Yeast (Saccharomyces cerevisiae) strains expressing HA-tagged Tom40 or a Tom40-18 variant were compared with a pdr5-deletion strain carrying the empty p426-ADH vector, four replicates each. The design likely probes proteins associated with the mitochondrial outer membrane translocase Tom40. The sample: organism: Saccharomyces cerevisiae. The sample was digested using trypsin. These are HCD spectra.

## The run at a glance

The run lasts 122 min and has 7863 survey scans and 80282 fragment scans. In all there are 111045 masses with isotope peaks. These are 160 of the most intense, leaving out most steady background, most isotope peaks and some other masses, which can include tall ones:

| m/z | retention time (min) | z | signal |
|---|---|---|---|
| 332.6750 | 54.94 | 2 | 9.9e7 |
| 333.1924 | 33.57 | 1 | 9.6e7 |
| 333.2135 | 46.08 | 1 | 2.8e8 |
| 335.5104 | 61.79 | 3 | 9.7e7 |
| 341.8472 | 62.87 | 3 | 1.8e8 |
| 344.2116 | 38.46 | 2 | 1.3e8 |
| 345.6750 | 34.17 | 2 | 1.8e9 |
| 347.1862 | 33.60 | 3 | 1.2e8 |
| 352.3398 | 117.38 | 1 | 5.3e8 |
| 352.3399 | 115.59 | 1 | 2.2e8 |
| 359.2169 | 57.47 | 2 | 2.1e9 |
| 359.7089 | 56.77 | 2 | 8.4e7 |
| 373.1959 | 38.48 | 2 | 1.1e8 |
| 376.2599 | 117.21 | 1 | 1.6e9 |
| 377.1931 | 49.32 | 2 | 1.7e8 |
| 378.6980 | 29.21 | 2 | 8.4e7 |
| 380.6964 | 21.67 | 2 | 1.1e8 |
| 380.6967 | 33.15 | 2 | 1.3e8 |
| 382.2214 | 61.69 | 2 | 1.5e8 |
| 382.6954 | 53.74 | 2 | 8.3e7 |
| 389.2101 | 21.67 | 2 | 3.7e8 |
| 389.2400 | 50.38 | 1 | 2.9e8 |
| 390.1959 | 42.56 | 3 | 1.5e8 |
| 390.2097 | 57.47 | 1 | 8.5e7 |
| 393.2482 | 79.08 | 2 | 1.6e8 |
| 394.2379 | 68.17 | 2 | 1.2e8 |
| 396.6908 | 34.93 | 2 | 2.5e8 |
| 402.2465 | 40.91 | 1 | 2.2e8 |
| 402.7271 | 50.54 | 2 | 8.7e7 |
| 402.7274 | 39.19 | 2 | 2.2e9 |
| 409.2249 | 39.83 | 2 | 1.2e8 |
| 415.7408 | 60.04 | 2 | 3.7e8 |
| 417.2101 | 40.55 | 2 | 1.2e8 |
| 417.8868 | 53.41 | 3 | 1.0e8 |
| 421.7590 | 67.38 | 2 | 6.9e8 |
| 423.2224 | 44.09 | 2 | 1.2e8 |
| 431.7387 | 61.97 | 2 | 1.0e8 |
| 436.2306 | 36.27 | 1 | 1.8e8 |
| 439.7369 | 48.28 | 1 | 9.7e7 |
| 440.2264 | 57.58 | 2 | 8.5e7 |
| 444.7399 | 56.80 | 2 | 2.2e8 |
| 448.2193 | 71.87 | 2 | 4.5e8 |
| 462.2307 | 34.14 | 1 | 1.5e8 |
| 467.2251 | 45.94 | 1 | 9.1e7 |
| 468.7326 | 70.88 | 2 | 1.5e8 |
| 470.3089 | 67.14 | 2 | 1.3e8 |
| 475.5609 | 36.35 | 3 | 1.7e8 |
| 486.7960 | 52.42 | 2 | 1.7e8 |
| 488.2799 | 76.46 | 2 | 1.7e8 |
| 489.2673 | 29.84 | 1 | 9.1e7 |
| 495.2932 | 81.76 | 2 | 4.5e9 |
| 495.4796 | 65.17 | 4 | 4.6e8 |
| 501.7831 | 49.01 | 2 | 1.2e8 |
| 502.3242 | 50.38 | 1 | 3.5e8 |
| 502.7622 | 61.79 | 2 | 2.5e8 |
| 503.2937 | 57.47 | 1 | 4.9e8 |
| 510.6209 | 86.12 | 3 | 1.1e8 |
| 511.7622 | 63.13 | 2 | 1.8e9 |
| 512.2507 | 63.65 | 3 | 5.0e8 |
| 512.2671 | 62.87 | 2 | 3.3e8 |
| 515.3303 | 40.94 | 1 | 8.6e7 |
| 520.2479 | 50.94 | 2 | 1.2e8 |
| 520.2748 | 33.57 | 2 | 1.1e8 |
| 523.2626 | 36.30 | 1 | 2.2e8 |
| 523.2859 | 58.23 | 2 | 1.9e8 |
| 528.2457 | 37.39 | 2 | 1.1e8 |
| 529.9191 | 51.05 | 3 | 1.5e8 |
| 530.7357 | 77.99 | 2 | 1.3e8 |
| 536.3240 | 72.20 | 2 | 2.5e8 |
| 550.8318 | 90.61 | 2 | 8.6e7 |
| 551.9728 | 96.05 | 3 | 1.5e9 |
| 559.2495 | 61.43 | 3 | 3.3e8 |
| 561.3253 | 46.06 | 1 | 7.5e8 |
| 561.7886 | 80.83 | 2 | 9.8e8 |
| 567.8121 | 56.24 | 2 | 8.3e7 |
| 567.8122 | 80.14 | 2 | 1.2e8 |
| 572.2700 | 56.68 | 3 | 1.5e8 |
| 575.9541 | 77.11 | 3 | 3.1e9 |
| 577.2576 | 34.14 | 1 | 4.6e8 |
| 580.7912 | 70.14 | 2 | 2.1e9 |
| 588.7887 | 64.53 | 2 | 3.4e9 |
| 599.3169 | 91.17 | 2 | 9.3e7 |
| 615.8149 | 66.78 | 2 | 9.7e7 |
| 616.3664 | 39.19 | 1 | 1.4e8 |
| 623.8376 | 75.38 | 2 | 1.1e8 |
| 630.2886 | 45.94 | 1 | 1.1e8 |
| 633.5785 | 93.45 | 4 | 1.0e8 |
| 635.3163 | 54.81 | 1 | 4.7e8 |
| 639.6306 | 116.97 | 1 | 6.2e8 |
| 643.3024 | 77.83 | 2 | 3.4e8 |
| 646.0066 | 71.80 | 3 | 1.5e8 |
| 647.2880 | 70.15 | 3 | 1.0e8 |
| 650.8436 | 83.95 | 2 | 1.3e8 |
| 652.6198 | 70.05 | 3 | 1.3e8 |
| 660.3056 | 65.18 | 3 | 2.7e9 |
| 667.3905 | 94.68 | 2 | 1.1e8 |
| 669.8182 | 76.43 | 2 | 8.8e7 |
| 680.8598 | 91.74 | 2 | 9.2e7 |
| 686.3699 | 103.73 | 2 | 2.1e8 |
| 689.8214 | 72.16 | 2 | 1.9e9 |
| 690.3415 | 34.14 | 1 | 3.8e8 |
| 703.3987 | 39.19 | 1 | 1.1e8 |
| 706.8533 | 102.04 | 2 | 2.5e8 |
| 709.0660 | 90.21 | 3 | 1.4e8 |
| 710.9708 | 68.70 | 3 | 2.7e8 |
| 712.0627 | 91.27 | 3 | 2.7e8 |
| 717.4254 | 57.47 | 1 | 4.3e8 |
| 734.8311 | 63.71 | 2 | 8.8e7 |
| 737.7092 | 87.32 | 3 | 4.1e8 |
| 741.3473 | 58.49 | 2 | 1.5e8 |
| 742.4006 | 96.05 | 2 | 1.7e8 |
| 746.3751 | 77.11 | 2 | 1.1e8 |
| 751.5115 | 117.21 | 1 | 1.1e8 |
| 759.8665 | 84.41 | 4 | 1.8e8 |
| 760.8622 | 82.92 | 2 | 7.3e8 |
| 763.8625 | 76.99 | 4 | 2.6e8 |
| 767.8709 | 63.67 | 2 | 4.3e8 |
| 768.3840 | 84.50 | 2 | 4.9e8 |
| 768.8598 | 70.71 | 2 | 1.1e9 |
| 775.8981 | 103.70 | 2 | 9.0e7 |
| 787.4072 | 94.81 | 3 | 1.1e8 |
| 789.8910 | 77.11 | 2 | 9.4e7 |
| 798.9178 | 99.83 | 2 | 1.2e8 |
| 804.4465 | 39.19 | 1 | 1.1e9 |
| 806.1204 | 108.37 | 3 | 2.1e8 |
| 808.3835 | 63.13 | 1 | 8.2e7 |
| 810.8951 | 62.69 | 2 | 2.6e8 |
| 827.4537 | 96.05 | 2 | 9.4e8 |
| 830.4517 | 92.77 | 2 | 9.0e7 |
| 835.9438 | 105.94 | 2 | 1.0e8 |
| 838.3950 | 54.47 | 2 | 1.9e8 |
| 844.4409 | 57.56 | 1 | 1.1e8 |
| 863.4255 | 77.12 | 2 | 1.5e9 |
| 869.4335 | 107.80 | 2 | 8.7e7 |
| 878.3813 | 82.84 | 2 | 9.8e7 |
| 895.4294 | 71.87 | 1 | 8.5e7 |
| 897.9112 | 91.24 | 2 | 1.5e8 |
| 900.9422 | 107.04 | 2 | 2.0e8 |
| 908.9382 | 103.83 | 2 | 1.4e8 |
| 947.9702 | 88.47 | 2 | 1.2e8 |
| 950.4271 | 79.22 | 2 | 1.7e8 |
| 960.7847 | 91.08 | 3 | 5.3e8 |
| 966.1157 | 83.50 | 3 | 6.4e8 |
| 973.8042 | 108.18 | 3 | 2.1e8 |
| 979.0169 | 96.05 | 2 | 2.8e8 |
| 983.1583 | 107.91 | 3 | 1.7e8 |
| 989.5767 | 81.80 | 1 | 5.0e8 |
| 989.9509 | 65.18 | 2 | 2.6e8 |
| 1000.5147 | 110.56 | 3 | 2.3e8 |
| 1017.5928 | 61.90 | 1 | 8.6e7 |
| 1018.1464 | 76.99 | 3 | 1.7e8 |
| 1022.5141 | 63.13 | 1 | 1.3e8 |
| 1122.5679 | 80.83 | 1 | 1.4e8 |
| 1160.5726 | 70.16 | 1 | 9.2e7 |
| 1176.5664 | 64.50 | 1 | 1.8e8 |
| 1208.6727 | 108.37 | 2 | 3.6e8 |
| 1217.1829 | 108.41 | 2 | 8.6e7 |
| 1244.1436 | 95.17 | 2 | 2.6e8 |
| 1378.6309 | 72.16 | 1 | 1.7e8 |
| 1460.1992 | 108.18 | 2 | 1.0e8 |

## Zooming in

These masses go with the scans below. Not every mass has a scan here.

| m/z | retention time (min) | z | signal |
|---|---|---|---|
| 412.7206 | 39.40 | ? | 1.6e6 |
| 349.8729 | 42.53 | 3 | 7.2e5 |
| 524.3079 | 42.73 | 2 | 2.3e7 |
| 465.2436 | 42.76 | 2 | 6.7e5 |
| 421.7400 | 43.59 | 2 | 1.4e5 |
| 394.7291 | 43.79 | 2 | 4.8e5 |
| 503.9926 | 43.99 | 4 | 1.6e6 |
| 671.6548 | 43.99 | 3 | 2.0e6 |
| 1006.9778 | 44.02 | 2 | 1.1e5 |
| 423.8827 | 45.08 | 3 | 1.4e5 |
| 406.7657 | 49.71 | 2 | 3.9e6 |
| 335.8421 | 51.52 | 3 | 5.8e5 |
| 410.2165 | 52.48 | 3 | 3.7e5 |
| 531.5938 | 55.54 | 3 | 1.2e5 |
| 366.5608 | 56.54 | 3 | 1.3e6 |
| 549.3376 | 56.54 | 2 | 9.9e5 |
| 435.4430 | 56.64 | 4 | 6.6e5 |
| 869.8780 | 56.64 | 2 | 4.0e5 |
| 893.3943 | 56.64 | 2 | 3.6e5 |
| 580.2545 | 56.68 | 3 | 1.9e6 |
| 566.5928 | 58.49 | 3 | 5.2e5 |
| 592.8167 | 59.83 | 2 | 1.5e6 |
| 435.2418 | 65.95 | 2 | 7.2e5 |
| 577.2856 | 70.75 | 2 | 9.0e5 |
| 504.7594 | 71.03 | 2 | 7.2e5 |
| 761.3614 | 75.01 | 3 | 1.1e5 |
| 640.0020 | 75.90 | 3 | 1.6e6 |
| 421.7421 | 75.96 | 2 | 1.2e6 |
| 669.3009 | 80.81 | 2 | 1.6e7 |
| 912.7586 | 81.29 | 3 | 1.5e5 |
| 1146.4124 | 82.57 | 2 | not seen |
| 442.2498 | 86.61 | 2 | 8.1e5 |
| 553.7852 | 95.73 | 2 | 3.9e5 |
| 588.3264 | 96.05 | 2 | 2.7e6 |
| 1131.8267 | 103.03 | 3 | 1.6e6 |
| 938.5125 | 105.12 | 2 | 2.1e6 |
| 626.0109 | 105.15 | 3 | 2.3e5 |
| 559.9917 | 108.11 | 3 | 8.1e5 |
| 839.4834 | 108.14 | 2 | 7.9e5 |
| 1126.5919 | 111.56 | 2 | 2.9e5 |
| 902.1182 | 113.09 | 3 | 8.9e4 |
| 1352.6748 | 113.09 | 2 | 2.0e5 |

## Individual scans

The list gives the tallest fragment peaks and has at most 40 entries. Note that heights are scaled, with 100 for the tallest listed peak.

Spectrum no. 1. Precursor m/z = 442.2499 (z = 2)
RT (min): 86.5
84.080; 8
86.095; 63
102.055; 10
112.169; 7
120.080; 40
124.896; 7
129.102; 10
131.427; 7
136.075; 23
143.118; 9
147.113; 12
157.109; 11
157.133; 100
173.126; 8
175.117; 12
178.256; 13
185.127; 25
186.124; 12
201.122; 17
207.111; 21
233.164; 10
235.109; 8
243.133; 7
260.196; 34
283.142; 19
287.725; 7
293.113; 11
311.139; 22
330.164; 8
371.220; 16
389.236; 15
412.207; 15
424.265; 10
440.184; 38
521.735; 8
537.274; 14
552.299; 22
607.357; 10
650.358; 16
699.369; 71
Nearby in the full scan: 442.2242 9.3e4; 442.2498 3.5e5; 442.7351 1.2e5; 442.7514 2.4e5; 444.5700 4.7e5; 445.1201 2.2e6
Peak annotations:
147.11 y1 +K
260.20 y2 +I
389.24 y3 +E
552.30 y4 +Y
699.37 y5 +F
185.13 b2 +AL
129.10 y1-H2O
157.13 a2
243.13 EI internal
283.14 FY-CO internal
293.11 YE internal
311.14 FY internal
84.08 imm K-NH3
86.10 imm L/I
102.06 imm E
120.08 imm F
136.08 imm Y
Match: ALFYEIK (prob. 98%)

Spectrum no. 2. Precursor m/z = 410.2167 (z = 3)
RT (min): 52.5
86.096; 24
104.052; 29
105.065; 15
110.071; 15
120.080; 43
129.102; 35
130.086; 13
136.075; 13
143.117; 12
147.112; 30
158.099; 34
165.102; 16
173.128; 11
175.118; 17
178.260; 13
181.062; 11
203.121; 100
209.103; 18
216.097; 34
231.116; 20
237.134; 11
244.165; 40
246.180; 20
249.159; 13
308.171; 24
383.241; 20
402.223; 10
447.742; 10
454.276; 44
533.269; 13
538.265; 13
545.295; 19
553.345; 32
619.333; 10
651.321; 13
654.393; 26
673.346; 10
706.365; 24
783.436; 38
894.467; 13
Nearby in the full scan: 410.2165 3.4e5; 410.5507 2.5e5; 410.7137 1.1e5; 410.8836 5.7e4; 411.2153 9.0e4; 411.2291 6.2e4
Peak annotations:
147.11 y1 +K
246.18 y2 +V
383.24 y3 +H
454.28 y4 +A
553.35 y5 +V
654.39 y6 +T
783.44 y7 +E
231.12 b2 +MV
129.10 y1-H2O
130.09 y1-NH3
894.47 y8-NH3
447.74 y8-NH3²⁺
203.12 a2
209.10 AH internal
216.10 SQ internal
237.13 HV internal
308.17 VAH internal
104.05 imm M
110.07 imm H
Match: MVSQETVAHVK (prob. 99%)

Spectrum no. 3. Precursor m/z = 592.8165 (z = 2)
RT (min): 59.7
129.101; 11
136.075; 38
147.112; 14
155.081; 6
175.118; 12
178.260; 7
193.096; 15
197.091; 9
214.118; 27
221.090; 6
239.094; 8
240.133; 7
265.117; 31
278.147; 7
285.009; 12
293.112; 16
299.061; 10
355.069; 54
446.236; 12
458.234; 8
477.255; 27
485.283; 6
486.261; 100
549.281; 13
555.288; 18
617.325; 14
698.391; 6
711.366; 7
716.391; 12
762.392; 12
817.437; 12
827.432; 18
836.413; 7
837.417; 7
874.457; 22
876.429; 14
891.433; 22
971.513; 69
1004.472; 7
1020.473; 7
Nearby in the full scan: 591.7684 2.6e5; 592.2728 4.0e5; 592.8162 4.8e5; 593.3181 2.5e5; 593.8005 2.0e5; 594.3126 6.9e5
Peak annotations:
147.11 y1 +K
617.33 y5
716.39 y6 +V
817.44 y7 +T
874.46 y8 +G
971.51 y9 +P
486.26 y9²⁺
214.12 b2 +VN
129.10 y1-H2O
477.26 y9-H2O²⁺
197.09 b2-NH3
155.08 PG internal
Match: VNPGTVENLNK (prob. 99%)

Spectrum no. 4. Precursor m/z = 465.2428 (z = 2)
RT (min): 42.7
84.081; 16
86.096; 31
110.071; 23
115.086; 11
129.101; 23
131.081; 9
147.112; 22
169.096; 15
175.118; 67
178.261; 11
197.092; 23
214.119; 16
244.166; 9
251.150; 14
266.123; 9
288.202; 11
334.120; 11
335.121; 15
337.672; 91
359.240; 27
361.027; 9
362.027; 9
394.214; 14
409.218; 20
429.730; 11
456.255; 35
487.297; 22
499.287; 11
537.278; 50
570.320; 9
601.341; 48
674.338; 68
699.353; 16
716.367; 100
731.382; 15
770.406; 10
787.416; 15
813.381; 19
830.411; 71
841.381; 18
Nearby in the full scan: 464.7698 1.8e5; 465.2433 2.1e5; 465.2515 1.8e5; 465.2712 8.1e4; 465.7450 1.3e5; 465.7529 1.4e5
Peak annotations:
175.12 y1 +R
288.20 y2 +I
359.24 y3 +A
487.30 y4 +Q
601.34 y5 +N
716.37 y6 +D
830.41 y7 +N
214.12 b2 +VN
813.38 y7-NH3
197.09 b2-NH3
86.10 imm L/I
Match: VNDNQAIR (prob. 99%)
Further peaks fit a co-eluting peptide: AAIHQYAR/2 at m/z 465.25, with y3 409.22, y4 537.28, y5 674.34, y6 787.42

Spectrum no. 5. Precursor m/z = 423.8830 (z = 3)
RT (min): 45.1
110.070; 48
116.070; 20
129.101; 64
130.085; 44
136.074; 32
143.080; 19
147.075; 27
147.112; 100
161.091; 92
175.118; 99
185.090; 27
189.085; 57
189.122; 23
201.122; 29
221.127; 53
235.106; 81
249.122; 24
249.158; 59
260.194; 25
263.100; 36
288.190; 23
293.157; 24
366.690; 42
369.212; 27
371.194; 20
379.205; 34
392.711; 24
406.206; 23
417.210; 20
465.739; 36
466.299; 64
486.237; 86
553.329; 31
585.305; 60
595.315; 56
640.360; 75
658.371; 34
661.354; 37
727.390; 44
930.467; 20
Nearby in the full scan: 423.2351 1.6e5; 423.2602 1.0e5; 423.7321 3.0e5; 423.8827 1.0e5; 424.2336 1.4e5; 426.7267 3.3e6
Peak annotations:
175.12 y1 +R
595.32 y5
366.69 y6²⁺ +H
417.21 y7²⁺ +T
930.47 y8 +P
465.74 y8²⁺
185.09 b2-H2O
110.07 imm H
136.07 imm Y
Match: TTHPTHGLSYR (prob. 99%)

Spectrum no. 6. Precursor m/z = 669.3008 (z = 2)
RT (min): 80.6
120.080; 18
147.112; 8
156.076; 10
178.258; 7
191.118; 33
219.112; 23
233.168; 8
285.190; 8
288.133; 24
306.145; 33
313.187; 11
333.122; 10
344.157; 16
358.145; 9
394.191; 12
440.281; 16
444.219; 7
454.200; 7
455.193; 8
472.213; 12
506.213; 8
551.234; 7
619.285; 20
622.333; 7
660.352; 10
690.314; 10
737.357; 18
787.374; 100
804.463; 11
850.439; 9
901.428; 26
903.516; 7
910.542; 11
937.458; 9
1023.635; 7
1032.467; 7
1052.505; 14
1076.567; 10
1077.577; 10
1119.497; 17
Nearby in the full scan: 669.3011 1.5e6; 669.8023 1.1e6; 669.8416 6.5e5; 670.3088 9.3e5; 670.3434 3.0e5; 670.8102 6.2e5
Peak annotations:
156.08 y1 +H
344.16 y3 +TS
472.21 y4 +Q
619.29 y5 +F
690.31 y6 +A
787.37 y7 +P
394.19 y7²⁺
901.43 y8 +N
1032.47 y9 +M
1119.50 y10 +S
219.11 b2 +AF
306.15 b3 +S
551.23 b5 +MN
454.20 y4-H2O
455.19 y4-NH3
288.13 b3-H2O
191.12 a2
333.12 SMN internal
120.08 imm F
Match: AFSMNPAFQTSH (prob. 99%)

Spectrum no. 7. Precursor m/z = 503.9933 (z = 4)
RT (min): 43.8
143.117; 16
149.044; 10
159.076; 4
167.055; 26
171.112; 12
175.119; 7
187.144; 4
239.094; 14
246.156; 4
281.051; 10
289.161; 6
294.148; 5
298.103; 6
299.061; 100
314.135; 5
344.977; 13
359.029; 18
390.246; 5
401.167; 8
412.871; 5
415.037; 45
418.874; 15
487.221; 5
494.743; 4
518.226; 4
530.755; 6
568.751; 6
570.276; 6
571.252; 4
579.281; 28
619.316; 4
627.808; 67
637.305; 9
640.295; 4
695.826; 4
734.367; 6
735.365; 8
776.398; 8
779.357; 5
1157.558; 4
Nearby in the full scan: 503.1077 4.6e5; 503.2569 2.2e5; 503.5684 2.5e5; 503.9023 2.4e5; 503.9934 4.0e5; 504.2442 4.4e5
Peak annotations:
175.12 y1 +R
390.25 y3 +SK
735.37 y6 +TED
530.76 y9²⁺ +STH
1157.56 y10 +P
579.28 y10²⁺
627.81 y11²⁺ +P
418.87 y11³⁺
779.36 y14²⁺ +DST
171.11 b2 +AV
570.28 y10-H2O²⁺
640.30 b7-H2O
143.12 a2
314.14 PTD internal
401.17 SPTD internal
Match: AVSPTDSTPPSTHTEDSKR (prob. 90%)

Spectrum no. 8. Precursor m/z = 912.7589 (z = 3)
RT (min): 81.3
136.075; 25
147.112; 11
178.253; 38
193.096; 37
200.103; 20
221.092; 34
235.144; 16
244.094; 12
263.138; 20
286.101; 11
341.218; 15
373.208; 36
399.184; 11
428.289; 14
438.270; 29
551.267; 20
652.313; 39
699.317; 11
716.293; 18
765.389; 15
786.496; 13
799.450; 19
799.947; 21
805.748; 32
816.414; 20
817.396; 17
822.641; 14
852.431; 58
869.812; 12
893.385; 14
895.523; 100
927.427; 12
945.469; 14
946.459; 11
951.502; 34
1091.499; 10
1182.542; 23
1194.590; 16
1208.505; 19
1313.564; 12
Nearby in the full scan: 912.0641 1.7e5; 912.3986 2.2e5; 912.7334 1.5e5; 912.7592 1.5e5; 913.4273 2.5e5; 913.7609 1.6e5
Peak annotations:
147.11 y1 +K
551.27 y4 +C[+71.0371]MV
652.31 y5 +T
765.39 y6 +I
852.43 y7 +S
951.50 y8 +V
1194.59 y10 +NE
263.14 b2 +VY
1182.54 b10
1313.56 b11 +M
893.39 b15²⁺
235.14 a2
136.08 imm Y
Match: VYTM[+15.9949]SPTKEEMTQNEVSITC[+71.0371]MVK (prob. 80%); else VYTMSPTKEEM[+15.9949]TQNEVSITC[+71.0371]MVK (prob. 5%)
Same sequence; the site is what is uncertain.

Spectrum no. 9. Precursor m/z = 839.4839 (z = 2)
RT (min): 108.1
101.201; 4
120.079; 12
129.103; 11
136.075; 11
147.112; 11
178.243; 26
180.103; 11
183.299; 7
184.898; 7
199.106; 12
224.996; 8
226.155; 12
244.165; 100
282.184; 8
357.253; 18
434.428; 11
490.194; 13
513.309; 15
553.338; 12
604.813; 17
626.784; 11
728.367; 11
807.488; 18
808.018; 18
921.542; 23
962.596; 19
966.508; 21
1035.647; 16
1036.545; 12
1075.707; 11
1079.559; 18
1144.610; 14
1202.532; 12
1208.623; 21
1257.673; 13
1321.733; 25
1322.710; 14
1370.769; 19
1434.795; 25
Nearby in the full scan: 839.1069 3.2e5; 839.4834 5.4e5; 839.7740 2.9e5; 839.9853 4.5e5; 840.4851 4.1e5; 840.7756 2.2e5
Peak annotations:
147.11 y1 +K
244.17 y2 +P
357.25 y3 +L
962.60 y8
1075.71 y9 +L
490.19 b4
966.51 b8
1208.62 b10 +IE
604.81 b10²⁺
1321.73 b11 +I
1434.80 b12 +L
129.10 y1-H2O
226.16 y2-H2O
Match: LM[Oxidation]NDILHLIEILPK (prob. 99%)

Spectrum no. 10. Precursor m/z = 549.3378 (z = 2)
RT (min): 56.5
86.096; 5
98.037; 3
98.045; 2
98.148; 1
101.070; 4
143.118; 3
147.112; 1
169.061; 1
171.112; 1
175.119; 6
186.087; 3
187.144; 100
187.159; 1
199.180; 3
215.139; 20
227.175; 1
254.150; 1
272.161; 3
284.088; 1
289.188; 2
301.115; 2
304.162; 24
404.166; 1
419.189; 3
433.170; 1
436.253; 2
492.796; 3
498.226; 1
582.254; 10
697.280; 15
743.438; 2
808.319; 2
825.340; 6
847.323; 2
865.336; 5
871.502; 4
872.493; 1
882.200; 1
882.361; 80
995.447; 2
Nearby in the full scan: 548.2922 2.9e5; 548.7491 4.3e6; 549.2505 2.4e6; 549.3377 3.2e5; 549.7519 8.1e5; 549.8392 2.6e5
Peak annotations:
147.11 y1 +K
743.44 y6
871.50 y7 +Q
436.25 y7²⁺
492.80 y8²⁺ +L
227.18 b2 +LL
199.18 a2
86.10 imm L/I
101.07 imm Q
Match: LLQTRPLEK (prob. 90%)
Further peaks fit a co-eluting peptide: TLGQDYDER/2 at m/z 548.75, with y1 175.12, b2 215.14, b3 272.16, y2 304.16, y3 419.19, y4 582.25, y5 697.28, y6 825.34, y7 882.36, y8 995.45

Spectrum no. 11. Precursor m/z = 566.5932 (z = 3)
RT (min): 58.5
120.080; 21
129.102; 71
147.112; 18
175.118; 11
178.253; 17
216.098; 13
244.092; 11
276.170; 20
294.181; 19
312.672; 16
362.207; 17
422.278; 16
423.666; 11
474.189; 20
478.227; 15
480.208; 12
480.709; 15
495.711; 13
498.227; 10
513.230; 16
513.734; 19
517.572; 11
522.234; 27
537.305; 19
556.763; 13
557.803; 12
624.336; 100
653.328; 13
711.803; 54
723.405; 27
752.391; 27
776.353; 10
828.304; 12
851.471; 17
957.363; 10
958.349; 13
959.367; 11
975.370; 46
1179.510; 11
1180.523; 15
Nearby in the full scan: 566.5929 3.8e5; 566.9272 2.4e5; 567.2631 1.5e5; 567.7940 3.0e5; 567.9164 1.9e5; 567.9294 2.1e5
Peak annotations:
147.11 y1 +K
294.18 y2 +F
422.28 y3 +K
537.31 y4 +D
624.34 y5 +S
312.67 y5²⁺
723.41 y6 +V
362.21 y6²⁺
1179.51 y10
711.80 y12²⁺ +NE
517.57 y13³⁺ +K
276.17 b2 +FK
423.67 b7²⁺
975.37 b8 +E
129.10 y1-H2O
828.30 b7-H2O
957.36 b8-H2O
958.35 b8-NH3
216.10 NE-CO internal
244.09 NE internal
478.23 SDKF internal
120.08 imm F
1180.52 y10 isotope
Match: FKNEDN[Ammonia-loss]DEVSDKFK (prob. 50%); else FKN[Ammonia-loss]EDNDEVSDKFK (prob. 20%)
Same sequence; the site is what is uncertain.

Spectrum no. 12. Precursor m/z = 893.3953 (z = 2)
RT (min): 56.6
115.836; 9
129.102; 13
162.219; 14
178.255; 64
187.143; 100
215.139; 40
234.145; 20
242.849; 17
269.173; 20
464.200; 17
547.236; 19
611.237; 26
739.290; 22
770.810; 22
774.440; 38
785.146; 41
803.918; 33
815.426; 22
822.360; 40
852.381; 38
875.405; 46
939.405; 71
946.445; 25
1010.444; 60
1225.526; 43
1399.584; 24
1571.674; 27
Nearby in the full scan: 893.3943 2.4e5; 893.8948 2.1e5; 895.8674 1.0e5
Peak annotations:
234.15 y2 +SK
464.20 y4 +DD
611.24 y5 +M[Oxidation]
739.29 y6 +Q
852.38 y7 +L
939.41 y8 +S
1010.44 y9 +A
1225.53 y11 +SQ
1399.58 y13 +SS
1571.67 y15 +GD
215.14 b2 +TL
129.10 y1-H2O
547.24 y5-CH4SO
946.45 y9-CH4SO
187.14 a2
Match: TLGDSSSQASLQM[Oxidation]DDSK (prob. 99%)

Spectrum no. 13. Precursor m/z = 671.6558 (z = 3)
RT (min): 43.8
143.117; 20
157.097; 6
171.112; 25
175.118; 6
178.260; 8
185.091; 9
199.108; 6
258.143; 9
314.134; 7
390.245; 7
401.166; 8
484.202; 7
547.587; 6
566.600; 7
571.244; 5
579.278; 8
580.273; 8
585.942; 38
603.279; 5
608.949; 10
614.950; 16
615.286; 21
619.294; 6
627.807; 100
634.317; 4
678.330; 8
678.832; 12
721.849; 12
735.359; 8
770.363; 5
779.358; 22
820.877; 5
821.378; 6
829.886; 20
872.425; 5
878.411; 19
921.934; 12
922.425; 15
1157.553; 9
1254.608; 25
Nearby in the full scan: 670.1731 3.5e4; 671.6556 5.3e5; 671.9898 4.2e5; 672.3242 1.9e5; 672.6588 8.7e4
The same neutral mass as scan 7, at another charge and at about the same time. Shared peaks include that scan's b2, y1, y3, y6, y10, y10²⁺, y11²⁺ and y14²⁺.
Peak annotations:
175.12 y1 +R
390.25 y3 +SK
634.32 y5 +ED
735.36 y6 +T
872.43 y7 +H
1157.55 y10 +PST
579.28 y10²⁺
1254.61 y11 +P
627.81 y11²⁺
678.33 y12²⁺ +T
721.85 y13²⁺ +S
779.36 y14²⁺ +D
829.89 y15²⁺ +T
878.41 y16²⁺ +P
585.94 y16³⁺
921.93 y17²⁺ +S
614.95 y17³⁺
171.11 b2 +AV
258.14 b3 +S
619.29 y11-NH3²⁺
770.36 y14-H2O²⁺
820.88 y15-H2O²⁺
821.38 y15-NH3²⁺
143.12 a2
157.10 SP-CO internal
185.09 SP internal
199.11 PT internal
314.13 PTD internal
401.17 SPTD internal
615.29 y17³⁺ isotope
678.83 y12²⁺ isotope
Match: AVSPTDSTPPSTHTEDSKR (prob. 99%)

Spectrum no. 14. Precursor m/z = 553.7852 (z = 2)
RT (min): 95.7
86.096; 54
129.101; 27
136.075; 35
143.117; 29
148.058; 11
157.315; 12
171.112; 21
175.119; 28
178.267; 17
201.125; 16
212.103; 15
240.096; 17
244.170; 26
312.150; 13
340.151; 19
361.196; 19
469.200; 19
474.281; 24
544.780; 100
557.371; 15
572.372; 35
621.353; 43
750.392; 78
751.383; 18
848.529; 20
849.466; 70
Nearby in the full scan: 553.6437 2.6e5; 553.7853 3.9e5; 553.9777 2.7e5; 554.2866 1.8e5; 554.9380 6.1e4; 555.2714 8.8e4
Peak annotations:
175.12 y1 +R
361.20 y2 +W
474.28 y3 +L
621.35 y4 +F
750.39 y5 +E
849.47 y6 +V
240.10 b2-H2O
340.15 b3-NH3
469.20 b4-NH3
544.78 prec-H2O²⁺
86.10 imm L/I
Match: QEVEFLWR (prob. 99%)

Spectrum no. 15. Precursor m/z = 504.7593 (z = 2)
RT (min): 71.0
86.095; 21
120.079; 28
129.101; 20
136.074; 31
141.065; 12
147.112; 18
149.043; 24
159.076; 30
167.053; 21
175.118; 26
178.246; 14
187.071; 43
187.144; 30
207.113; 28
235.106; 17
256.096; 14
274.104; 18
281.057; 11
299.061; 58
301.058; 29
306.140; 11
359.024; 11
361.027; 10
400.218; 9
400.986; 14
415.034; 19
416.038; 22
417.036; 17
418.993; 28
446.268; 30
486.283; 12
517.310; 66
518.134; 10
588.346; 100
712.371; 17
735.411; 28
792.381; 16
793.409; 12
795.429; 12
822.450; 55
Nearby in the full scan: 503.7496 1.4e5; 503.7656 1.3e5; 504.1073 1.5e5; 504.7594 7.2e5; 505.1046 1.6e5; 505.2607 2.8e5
Peak annotations:
175.12 y1 +R
446.27 y4 +SIA
517.31 y5 +A
588.35 y6 +A
735.41 y7 +F
822.45 y8 +S
187.07 b2 +GE
274.10 b3 +S
256.10 b3-H2O
159.08 a2
207.11 SF-CO internal
235.11 SF internal
86.10 imm L/I
120.08 imm F
Match: GESFAASIAR (prob. 99%)

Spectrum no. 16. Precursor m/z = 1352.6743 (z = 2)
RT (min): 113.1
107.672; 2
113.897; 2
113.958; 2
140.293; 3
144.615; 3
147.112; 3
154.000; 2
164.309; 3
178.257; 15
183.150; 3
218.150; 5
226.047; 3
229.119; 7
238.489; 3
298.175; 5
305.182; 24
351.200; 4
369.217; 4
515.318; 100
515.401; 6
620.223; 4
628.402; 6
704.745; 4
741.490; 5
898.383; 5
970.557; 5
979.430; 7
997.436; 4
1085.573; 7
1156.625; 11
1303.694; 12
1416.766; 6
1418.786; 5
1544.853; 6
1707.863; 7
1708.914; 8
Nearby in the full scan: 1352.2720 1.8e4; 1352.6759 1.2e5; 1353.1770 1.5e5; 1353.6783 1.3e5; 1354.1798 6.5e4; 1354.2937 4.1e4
Peak annotations:
147.11 y1 +K
218.15 y2 +A
305.18 y3 +S
515.32 y5 +PI
628.40 y6 +I
741.49 y7 +L
970.56 y9 +ND
1085.57 y10 +D
1156.63 y11 +A
1303.69 y12 +F
1416.77 y13 +L
1544.85 y14 +Q
1707.86 y15 +Y
229.12 b2 +VE
997.44 b8
979.43 b8-H2O
298.18 PIS internal
Match: VEETYDFLYQLFADNDLIPISAK (prob. 99%)

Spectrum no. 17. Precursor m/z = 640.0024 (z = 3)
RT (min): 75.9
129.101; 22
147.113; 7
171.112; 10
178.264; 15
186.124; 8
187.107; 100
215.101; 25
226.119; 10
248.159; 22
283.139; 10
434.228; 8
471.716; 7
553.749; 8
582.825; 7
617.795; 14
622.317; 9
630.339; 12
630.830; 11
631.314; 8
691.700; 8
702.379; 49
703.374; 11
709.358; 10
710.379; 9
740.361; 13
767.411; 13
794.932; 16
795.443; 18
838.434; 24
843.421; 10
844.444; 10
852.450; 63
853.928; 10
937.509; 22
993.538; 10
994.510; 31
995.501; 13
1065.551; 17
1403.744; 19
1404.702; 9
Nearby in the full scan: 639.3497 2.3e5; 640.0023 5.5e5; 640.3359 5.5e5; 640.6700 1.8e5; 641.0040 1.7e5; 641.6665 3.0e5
Peak annotations:
147.11 y1 +K
248.16 y2 +T
434.23 y4 +GE
838.43 y7 +EFK
937.51 y8 +V
1065.55 y9 +Q
1403.74 y12 +PQI
702.38 y12²⁺
794.93 y14²⁺ +GK
852.45 y15²⁺ +D
215.10 b2 +DV
740.36 b7
129.10 y1-H2O
187.11 a2
186.12 GK internal
226.12 PQ internal
Match: DVDGKPQIQVEFKGETK (prob. 99%)

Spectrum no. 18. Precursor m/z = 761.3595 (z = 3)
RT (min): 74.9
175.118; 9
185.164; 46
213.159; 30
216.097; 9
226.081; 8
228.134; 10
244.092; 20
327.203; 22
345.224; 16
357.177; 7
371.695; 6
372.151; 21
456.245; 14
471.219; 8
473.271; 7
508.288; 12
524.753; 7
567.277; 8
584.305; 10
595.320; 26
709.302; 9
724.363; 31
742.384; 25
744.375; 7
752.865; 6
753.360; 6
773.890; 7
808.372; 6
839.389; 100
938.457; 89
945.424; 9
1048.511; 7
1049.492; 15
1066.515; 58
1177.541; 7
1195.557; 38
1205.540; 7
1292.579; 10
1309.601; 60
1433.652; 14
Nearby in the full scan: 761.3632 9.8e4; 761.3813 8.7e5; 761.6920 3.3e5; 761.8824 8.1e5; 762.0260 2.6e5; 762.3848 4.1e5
Peak annotations:
175.12 y1 +R
742.38 y6
371.70 y6²⁺
724.36 y6-H2O
839.39 y7-NH3
945.42 y16-NH3²⁺
357.18 DLQ internal
471.22 DLQN internal
Match: EFVKEDIYDGETNPDLQNR (prob. 60%)

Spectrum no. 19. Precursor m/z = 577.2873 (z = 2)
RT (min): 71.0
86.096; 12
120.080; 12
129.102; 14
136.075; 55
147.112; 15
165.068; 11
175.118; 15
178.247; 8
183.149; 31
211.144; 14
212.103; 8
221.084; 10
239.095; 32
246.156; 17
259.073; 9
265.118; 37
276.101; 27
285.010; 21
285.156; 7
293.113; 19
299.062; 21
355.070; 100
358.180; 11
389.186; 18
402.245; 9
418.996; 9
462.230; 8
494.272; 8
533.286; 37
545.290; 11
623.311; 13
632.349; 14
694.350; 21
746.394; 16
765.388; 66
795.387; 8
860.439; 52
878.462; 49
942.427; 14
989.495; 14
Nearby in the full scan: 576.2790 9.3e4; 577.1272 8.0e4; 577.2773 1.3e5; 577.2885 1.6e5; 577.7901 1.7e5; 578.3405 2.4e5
Peak annotations:
175.12 y1 +R
494.27 y4 +AFT
623.31 y5 +E
694.35 y6 +A
765.39 y7 +A
878.46 y8 +I
276.10 b2 +M[Oxidation]Q
389.19 b3 +I
989.50 y9-NH3
212.10 b2-CH4SO
259.07 b2-NH3
545.29 prec-CH4SO²⁺
86.10 imm L/I
120.08 imm F
Match: M[Oxidation]QIAAEAFTR (prob. 99%)

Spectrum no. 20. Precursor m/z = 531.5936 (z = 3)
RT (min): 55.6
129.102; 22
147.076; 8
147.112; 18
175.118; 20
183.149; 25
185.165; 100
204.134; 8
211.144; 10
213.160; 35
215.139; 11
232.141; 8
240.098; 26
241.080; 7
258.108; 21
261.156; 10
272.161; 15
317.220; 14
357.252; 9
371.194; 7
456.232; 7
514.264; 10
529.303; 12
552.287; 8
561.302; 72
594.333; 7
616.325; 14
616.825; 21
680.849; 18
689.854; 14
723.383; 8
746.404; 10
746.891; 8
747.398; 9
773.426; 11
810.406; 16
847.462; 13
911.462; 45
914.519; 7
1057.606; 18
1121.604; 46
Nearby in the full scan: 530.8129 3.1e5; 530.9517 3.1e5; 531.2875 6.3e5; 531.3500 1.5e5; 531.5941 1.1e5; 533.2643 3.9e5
Peak annotations:
147.11 y1 +K
261.16 y2 +N
129.10 y1-H2O
147.08 a2
Match: SSVHVDEHVNIDNK (prob. 60%)

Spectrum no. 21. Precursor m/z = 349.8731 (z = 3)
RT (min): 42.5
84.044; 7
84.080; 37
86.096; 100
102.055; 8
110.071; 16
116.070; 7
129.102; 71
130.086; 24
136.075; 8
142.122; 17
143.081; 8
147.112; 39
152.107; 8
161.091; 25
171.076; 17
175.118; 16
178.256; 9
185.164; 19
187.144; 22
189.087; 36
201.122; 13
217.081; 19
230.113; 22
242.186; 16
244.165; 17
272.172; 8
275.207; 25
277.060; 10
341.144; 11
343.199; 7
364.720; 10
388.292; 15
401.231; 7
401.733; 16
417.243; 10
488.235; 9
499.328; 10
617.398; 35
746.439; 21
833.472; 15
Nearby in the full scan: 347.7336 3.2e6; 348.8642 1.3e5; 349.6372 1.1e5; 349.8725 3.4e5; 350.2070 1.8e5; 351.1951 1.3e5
Peak annotations:
147.11 y1 +K
275.21 y2 +K
388.29 y3 +L
617.40 y5 +TQ
746.44 y6 +E
833.47 y7 +S
417.24 y7²⁺
129.10 y1-H2O
130.09 y1-NH3
499.33 y4-NH3
364.72 y6-H2O²⁺
187.14 a2
161.09 TS-CO internal
171.08 TS-H2O internal
189.09 TS internal
217.08 SE internal
230.11 TQ internal
242.19 LK internal
343.20 TQL internal
84.04 imm E-H2O
84.08 imm K-NH3
86.10 imm L/I
102.06 imm E
Match: LTSETQLKK (prob. 99%)

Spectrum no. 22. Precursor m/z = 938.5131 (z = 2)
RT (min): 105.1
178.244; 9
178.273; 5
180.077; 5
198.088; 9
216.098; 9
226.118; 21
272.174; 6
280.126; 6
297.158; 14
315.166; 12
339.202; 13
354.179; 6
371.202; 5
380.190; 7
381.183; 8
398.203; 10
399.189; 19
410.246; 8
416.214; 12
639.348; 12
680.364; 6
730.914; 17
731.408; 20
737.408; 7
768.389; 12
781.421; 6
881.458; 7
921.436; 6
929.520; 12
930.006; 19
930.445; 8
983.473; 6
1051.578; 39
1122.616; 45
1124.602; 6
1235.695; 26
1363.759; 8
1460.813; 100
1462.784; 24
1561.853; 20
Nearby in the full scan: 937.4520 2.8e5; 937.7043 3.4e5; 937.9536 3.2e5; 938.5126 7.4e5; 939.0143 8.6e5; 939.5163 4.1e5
Peak annotations:
639.35 y5
768.39 y6 +E
1051.58 y9 +LGL
1122.62 y10 +A
1235.70 y11 +L
1363.76 y12 +Q
1460.81 y13 +P
730.91 y13²⁺
1561.85 y14 +T
216.10 b2 +QS
315.17 b3 +V
416.21 b4 +T
198.09 b2-H2O
297.16 b3-H2O
398.20 b4-H2O
399.19 b4-NH3
930.01 prec-NH3²⁺
226.12 PQ internal
339.20 PQL internal
Match: QSVTPQLALGLETLYSR (prob. 99%)

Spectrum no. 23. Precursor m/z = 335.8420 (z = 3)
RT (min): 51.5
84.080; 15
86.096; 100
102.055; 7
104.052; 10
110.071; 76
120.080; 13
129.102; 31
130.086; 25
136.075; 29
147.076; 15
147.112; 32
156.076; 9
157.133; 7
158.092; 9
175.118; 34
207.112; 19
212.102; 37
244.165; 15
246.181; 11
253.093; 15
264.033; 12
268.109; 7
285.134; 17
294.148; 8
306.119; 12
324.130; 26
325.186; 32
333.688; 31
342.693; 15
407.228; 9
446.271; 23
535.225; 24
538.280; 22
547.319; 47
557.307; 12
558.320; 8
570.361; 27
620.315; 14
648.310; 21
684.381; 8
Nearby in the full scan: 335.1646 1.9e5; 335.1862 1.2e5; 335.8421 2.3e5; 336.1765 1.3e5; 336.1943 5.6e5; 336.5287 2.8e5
Peak annotations:
175.12 y1 +R
446.27 y4 +SAI
547.32 y5 +T
684.38 y6 +H
342.69 y6²⁺
158.09 y1-NH3
333.69 y6-H2O²⁺
407.23 y7-H2O²⁺
147.08 a2
294.15 a3
285.13 FH internal
86.10 imm L/I
110.07 imm H
120.08 imm F
Match: SSFHTSAIR (prob. 99%)

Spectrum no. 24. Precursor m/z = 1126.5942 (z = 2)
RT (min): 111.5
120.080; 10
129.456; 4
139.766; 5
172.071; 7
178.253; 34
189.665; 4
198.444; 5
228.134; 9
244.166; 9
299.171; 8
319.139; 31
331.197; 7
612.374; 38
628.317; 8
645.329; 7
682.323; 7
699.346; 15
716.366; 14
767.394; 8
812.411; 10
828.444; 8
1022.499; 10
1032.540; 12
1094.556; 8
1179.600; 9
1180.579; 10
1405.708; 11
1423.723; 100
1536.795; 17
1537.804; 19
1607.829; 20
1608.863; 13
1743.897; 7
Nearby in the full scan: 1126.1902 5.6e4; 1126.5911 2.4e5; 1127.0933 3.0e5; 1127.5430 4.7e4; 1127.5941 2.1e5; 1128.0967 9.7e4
Peak annotations:
244.17 y2 +PK
331.20 y3 +S
612.37 y6 +PIA
828.44 y8 +SE
1032.54 y10 +GF
1179.60 y11 +F
1423.72 y13 +PF
1536.80 y14 +L
1607.83 y15 +A
172.07 b2 +NG
319.14 b3 +F
645.33 b6 +VNL
716.37 b7 +A
1405.71 y13-H2O
628.32 b6-NH3
699.35 b7-NH3
228.13 NL internal
299.17 NLA internal
120.08 imm F
1537.80 y14 isotope
Match: NGFVNLALPFFGFSEPIASPK (prob. 99%)

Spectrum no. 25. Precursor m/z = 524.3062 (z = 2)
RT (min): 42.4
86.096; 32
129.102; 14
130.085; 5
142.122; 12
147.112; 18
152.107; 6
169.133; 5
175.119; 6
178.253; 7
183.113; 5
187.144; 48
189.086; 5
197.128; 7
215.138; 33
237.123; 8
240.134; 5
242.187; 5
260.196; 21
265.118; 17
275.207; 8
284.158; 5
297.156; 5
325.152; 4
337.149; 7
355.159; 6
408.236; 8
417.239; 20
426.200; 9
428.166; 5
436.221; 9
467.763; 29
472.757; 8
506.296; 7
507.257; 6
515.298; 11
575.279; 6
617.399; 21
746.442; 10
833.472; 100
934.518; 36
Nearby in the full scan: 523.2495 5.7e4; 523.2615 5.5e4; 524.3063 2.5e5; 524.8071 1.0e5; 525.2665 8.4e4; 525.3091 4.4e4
The same neutral mass as scan 21, at another charge and at about the same time. The peaks in common include that scan's y1, y2, y5, y6, y7 and y7²⁺.
Peak annotations:
147.11 y1 +K
275.21 y2 +K
617.40 y5 +TQL
746.44 y6 +E
833.47 y7 +S
417.24 y7²⁺
934.52 y8 +T
467.76 y8²⁺
215.14 b2 +LT
129.10 y1-H2O
130.09 y1-NH3
408.24 y7-H2O²⁺
197.13 b2-H2O
284.16 b3-H2O
187.14 a2
515.30 prec-H2O²⁺
189.09 TS internal
242.19 LK internal
86.10 imm L/I
Match: LTSETQLKK (prob. 99%)

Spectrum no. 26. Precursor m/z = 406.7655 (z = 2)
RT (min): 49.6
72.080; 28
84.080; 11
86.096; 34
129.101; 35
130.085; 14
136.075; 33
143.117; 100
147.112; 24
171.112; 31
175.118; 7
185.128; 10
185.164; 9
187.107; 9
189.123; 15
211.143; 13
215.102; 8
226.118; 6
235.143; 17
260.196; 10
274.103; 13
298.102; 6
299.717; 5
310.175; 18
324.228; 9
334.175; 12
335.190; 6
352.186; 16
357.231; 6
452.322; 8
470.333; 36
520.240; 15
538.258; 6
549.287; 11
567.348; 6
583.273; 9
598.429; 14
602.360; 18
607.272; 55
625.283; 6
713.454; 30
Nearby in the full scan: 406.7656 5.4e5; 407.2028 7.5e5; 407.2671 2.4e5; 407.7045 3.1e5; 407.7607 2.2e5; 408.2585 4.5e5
Peak annotations:
147.11 y1 +K
260.20 y2 +L
470.33 y4 +PL
598.43 y5 +K
299.72 y5²⁺
713.45 y6 +D
357.23 y6²⁺
215.10 b2 +VD
129.10 y1-H2O
130.09 y1-NH3
452.32 y4-H2O
187.11 a2
324.23 PLL internal
72.08 imm V
84.08 imm K-NH3
86.10 imm L/I
Match: VDKPLLK (prob. 85%)

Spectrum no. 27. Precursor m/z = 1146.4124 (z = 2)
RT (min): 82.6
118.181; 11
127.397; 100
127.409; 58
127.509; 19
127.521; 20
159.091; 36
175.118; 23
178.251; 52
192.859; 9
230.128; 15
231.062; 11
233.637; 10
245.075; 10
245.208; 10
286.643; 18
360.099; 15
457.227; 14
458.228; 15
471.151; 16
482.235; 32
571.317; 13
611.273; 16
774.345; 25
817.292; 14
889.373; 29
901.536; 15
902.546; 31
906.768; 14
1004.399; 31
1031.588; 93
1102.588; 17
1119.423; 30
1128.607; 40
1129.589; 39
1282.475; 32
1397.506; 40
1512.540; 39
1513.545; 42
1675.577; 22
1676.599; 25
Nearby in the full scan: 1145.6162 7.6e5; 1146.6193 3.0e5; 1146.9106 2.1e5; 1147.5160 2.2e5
Peak annotations:
175.12 y1 +R
482.24 y4 +SGY
611.27 y5 +E
774.35 y6 +Y
889.37 y7 +D
1004.40 y8 +D
1119.42 y9 +D
1282.48 y10 +Y
1397.51 y11 +D
1512.54 y12 +D
1675.58 y13 +Y
230.13 a2
159.09 imm W
1513.55 y12 isotope
Match: WADDEYDDYDDDYESGYR (prob. 99%)

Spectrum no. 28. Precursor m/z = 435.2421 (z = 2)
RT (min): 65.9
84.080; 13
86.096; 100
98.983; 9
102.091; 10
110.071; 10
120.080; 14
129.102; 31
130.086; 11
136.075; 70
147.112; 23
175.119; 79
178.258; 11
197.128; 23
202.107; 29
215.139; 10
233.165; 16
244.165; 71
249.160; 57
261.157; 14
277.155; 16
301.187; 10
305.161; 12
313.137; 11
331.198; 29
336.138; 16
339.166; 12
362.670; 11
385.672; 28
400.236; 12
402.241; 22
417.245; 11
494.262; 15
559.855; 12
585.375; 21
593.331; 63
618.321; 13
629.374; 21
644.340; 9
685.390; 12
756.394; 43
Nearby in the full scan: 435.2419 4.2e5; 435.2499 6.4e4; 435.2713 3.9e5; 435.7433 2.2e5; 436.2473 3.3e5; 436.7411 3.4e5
Peak annotations:
147.11 y1 +K
244.17 y2 +P
331.20 y3 +S
494.26 y4 +Y
593.33 y5 +V
756.39 y6 +Y
277.16 b2 +IY
129.10 y1-H2O
130.09 y1-NH3
249.16 a2
84.08 imm K-NH3
86.10 imm L/I
136.08 imm Y
Match: IYVYSPK (prob. 99%)

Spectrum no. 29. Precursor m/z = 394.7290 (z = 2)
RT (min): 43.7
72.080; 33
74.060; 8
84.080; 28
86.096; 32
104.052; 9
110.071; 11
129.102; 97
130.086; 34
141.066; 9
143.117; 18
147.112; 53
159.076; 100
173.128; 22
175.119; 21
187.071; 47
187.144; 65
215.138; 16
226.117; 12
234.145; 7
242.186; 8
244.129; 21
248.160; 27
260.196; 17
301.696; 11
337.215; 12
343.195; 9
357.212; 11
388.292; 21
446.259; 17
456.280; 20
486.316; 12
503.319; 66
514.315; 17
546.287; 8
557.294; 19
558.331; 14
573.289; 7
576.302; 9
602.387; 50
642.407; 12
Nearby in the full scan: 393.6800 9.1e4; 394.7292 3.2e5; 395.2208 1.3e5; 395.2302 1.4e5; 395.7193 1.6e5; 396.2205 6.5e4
Peak annotations:
147.11 y1 +K
260.20 y2 +I
388.29 y3 +K
503.32 y4 +D
602.39 y5 +V
301.70 y5²⁺
337.22 y6²⁺ +A
187.07 b2 +DA
129.10 y1-H2O
130.09 y1-NH3
242.19 y2-H2O
159.08 a2
244.13 DK internal
343.20 VDK internal
357.21 DKI internal
456.28 VDKI internal
72.08 imm V
84.08 imm K-NH3
86.10 imm L/I
Match: DAVDKIK (prob. 98%)

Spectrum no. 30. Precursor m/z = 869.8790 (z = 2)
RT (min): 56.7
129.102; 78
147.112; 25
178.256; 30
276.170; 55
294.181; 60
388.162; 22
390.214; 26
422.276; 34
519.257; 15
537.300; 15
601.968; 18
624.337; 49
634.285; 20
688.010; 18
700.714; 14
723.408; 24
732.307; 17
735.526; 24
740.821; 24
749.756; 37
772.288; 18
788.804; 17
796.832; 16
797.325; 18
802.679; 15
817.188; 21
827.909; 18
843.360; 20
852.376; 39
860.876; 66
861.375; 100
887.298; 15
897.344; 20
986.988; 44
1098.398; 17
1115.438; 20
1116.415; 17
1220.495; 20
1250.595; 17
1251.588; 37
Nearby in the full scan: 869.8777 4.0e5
Peak annotations:
147.11 y1 +K
294.18 y2 +F
422.28 y3 +K
537.30 y4 +D
624.34 y5 +S
723.41 y6 +V
1220.50 y10
732.31 y12²⁺ +NE
276.17 b2 +FK
390.21 b3 +N
519.26 b4 +E
634.29 b5 +D
887.30 b7 +ND[Cation:Al]
1115.44 b9 +EV
796.83 b13²⁺
129.10 y1-H2O
1098.40 b9-NH3
860.88 prec-H2O²⁺
861.38 prec-NH3²⁺
Match: FKNEDNDEVSDKFK plus an aluminium ion in place of three protons (+23.958 Da), site not determined (prob. 90%)

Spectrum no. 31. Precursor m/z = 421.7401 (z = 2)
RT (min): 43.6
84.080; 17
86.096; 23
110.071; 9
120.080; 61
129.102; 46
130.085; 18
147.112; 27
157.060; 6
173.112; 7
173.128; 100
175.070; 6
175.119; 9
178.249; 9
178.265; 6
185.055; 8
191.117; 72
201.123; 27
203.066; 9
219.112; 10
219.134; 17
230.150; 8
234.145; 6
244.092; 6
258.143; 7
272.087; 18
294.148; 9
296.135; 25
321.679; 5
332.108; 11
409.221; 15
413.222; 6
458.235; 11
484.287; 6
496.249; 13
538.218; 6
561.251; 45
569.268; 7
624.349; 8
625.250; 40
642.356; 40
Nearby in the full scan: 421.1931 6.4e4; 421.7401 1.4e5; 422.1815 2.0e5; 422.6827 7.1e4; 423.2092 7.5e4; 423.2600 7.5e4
Peak annotations:
147.11 y1 +K
234.15 y2 +S
484.29 y4 +HI
642.36 y6 +GT
321.68 y6²⁺
201.12 b2 +SL
258.14 b3 +G
496.25 b5 +TH
129.10 y1-H2O
130.09 y1-NH3
624.35 y6-H2O
173.13 a2
230.15 a3
413.22 prec-NH3²⁺
296.14 GTH internal
409.22 LGTH internal
84.08 imm K-NH3
86.10 imm L/I
110.07 imm H
Match: SLGTHISK (prob. 50%); else SIGTHLSK (prob. 50%)
The I/L forms fit the peaks equally well.

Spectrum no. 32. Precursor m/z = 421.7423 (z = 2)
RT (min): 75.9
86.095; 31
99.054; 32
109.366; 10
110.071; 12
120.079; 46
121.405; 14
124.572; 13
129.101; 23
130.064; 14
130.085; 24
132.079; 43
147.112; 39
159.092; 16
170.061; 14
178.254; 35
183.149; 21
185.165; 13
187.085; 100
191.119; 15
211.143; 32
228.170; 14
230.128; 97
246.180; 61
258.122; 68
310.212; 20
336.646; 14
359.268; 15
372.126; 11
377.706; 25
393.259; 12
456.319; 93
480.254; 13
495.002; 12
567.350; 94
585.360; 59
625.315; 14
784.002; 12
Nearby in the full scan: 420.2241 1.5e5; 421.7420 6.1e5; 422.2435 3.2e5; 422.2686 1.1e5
Peak annotations:
147.11 y1 +K
246.18 y2 +V
359.27 y3 +I
456.32 y4 +P
585.36 y5 +E
258.12 b2 +AW
129.10 y1-H2O
130.09 y1-NH3
228.17 y2-H2O
567.35 y5-H2O
377.71 y6-NH3²⁺
230.13 a2
183.15 PI-CO internal
211.14 PI internal
310.21 PIV internal
86.10 imm L/I
159.09 imm W
Match: AWEPIVK (prob. 99%)

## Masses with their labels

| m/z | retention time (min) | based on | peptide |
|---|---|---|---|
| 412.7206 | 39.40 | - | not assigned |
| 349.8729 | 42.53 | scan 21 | LTSETQLKK |
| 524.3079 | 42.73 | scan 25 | LTSETQLKK |
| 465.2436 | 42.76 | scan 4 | VNDNQAIR |
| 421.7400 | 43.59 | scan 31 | SLGTHISK (I or L uncertain) |
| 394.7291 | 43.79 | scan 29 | DAVDKIK |
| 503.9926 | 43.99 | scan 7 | AVSPTDSTPPSTHTEDSKR |
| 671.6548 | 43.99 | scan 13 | AVSPTDSTPPSTHTEDSKR |
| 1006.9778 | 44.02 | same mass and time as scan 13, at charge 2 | AVSPTDSTPPSTHTEDSKR |
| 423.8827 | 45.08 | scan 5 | TTHPTHGLSYR |
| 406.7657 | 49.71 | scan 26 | VDKPLLK |
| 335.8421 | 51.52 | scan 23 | SSFHTSAIR |
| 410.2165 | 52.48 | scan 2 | MVSQETVAHVK |
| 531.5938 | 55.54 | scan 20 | SSVHVDEHVNIDNK (uncertain) |
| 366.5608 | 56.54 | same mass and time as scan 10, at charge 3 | LLQTRPLEK |
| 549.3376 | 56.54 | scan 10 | LLQTRPLEK |
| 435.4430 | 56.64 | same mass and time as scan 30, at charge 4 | FKNEDNDEVSDKFK plus an aluminium ion in place of three protons (+23.958 Da), site not determined |
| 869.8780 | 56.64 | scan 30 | FKNEDNDEVSDKFK, carrying an aluminium ion in place of three protons (+23.958 Da) at an undetermined site |
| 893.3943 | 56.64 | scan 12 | TLGDSSSQASLQM[Oxidation]DDSK |
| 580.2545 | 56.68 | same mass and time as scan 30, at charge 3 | FKNEDNDEVSDKFK + an aluminium ion in place of three protons (+23.958 Da) (site open) |
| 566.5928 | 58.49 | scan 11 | FKNEDN[Ammonia-loss]DEVSDKFK (uncertain) |
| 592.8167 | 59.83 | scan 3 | VNPGTVENLNK |
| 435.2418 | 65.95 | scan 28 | IYVYSPK |
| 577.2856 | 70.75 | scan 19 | M[Oxidation]QIAAEAFTR |
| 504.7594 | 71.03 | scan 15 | GESFAASIAR |
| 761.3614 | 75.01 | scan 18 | EFVKEDIYDGETNPDLQNR (uncertain) |
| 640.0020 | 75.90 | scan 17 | DVDGKPQIQVEFKGETK |
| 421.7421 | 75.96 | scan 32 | AWEPIVK |
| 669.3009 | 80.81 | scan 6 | AFSMNPAFQTSH |
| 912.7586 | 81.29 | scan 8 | VYTM[+15.9949]SPTKEEMTQNEVSITC[+71.0371]MVK (site uncertain) |
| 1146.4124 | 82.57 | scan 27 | WADDEYDDYDDDYESGYR |
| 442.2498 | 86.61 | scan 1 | ALFYEIK |
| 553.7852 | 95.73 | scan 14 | QEVEFLWR |
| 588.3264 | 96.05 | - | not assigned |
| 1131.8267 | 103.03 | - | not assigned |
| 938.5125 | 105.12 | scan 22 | QSVTPQLALGLETLYSR |
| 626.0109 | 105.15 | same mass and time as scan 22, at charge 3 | QSVTPQLALGLETLYSR |
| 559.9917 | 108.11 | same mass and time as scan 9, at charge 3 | LM[Oxidation]NDILHLIEILPK |
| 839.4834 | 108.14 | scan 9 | LM[Oxidation]NDILHLIEILPK |
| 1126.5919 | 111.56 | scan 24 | NGFVNLALPFFGFSEPIASPK |
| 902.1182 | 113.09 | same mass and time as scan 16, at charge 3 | VEETYDFLYQLFADNDLIPISAK |
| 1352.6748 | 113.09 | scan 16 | VEETYDFLYQLFADNDLIPISAK |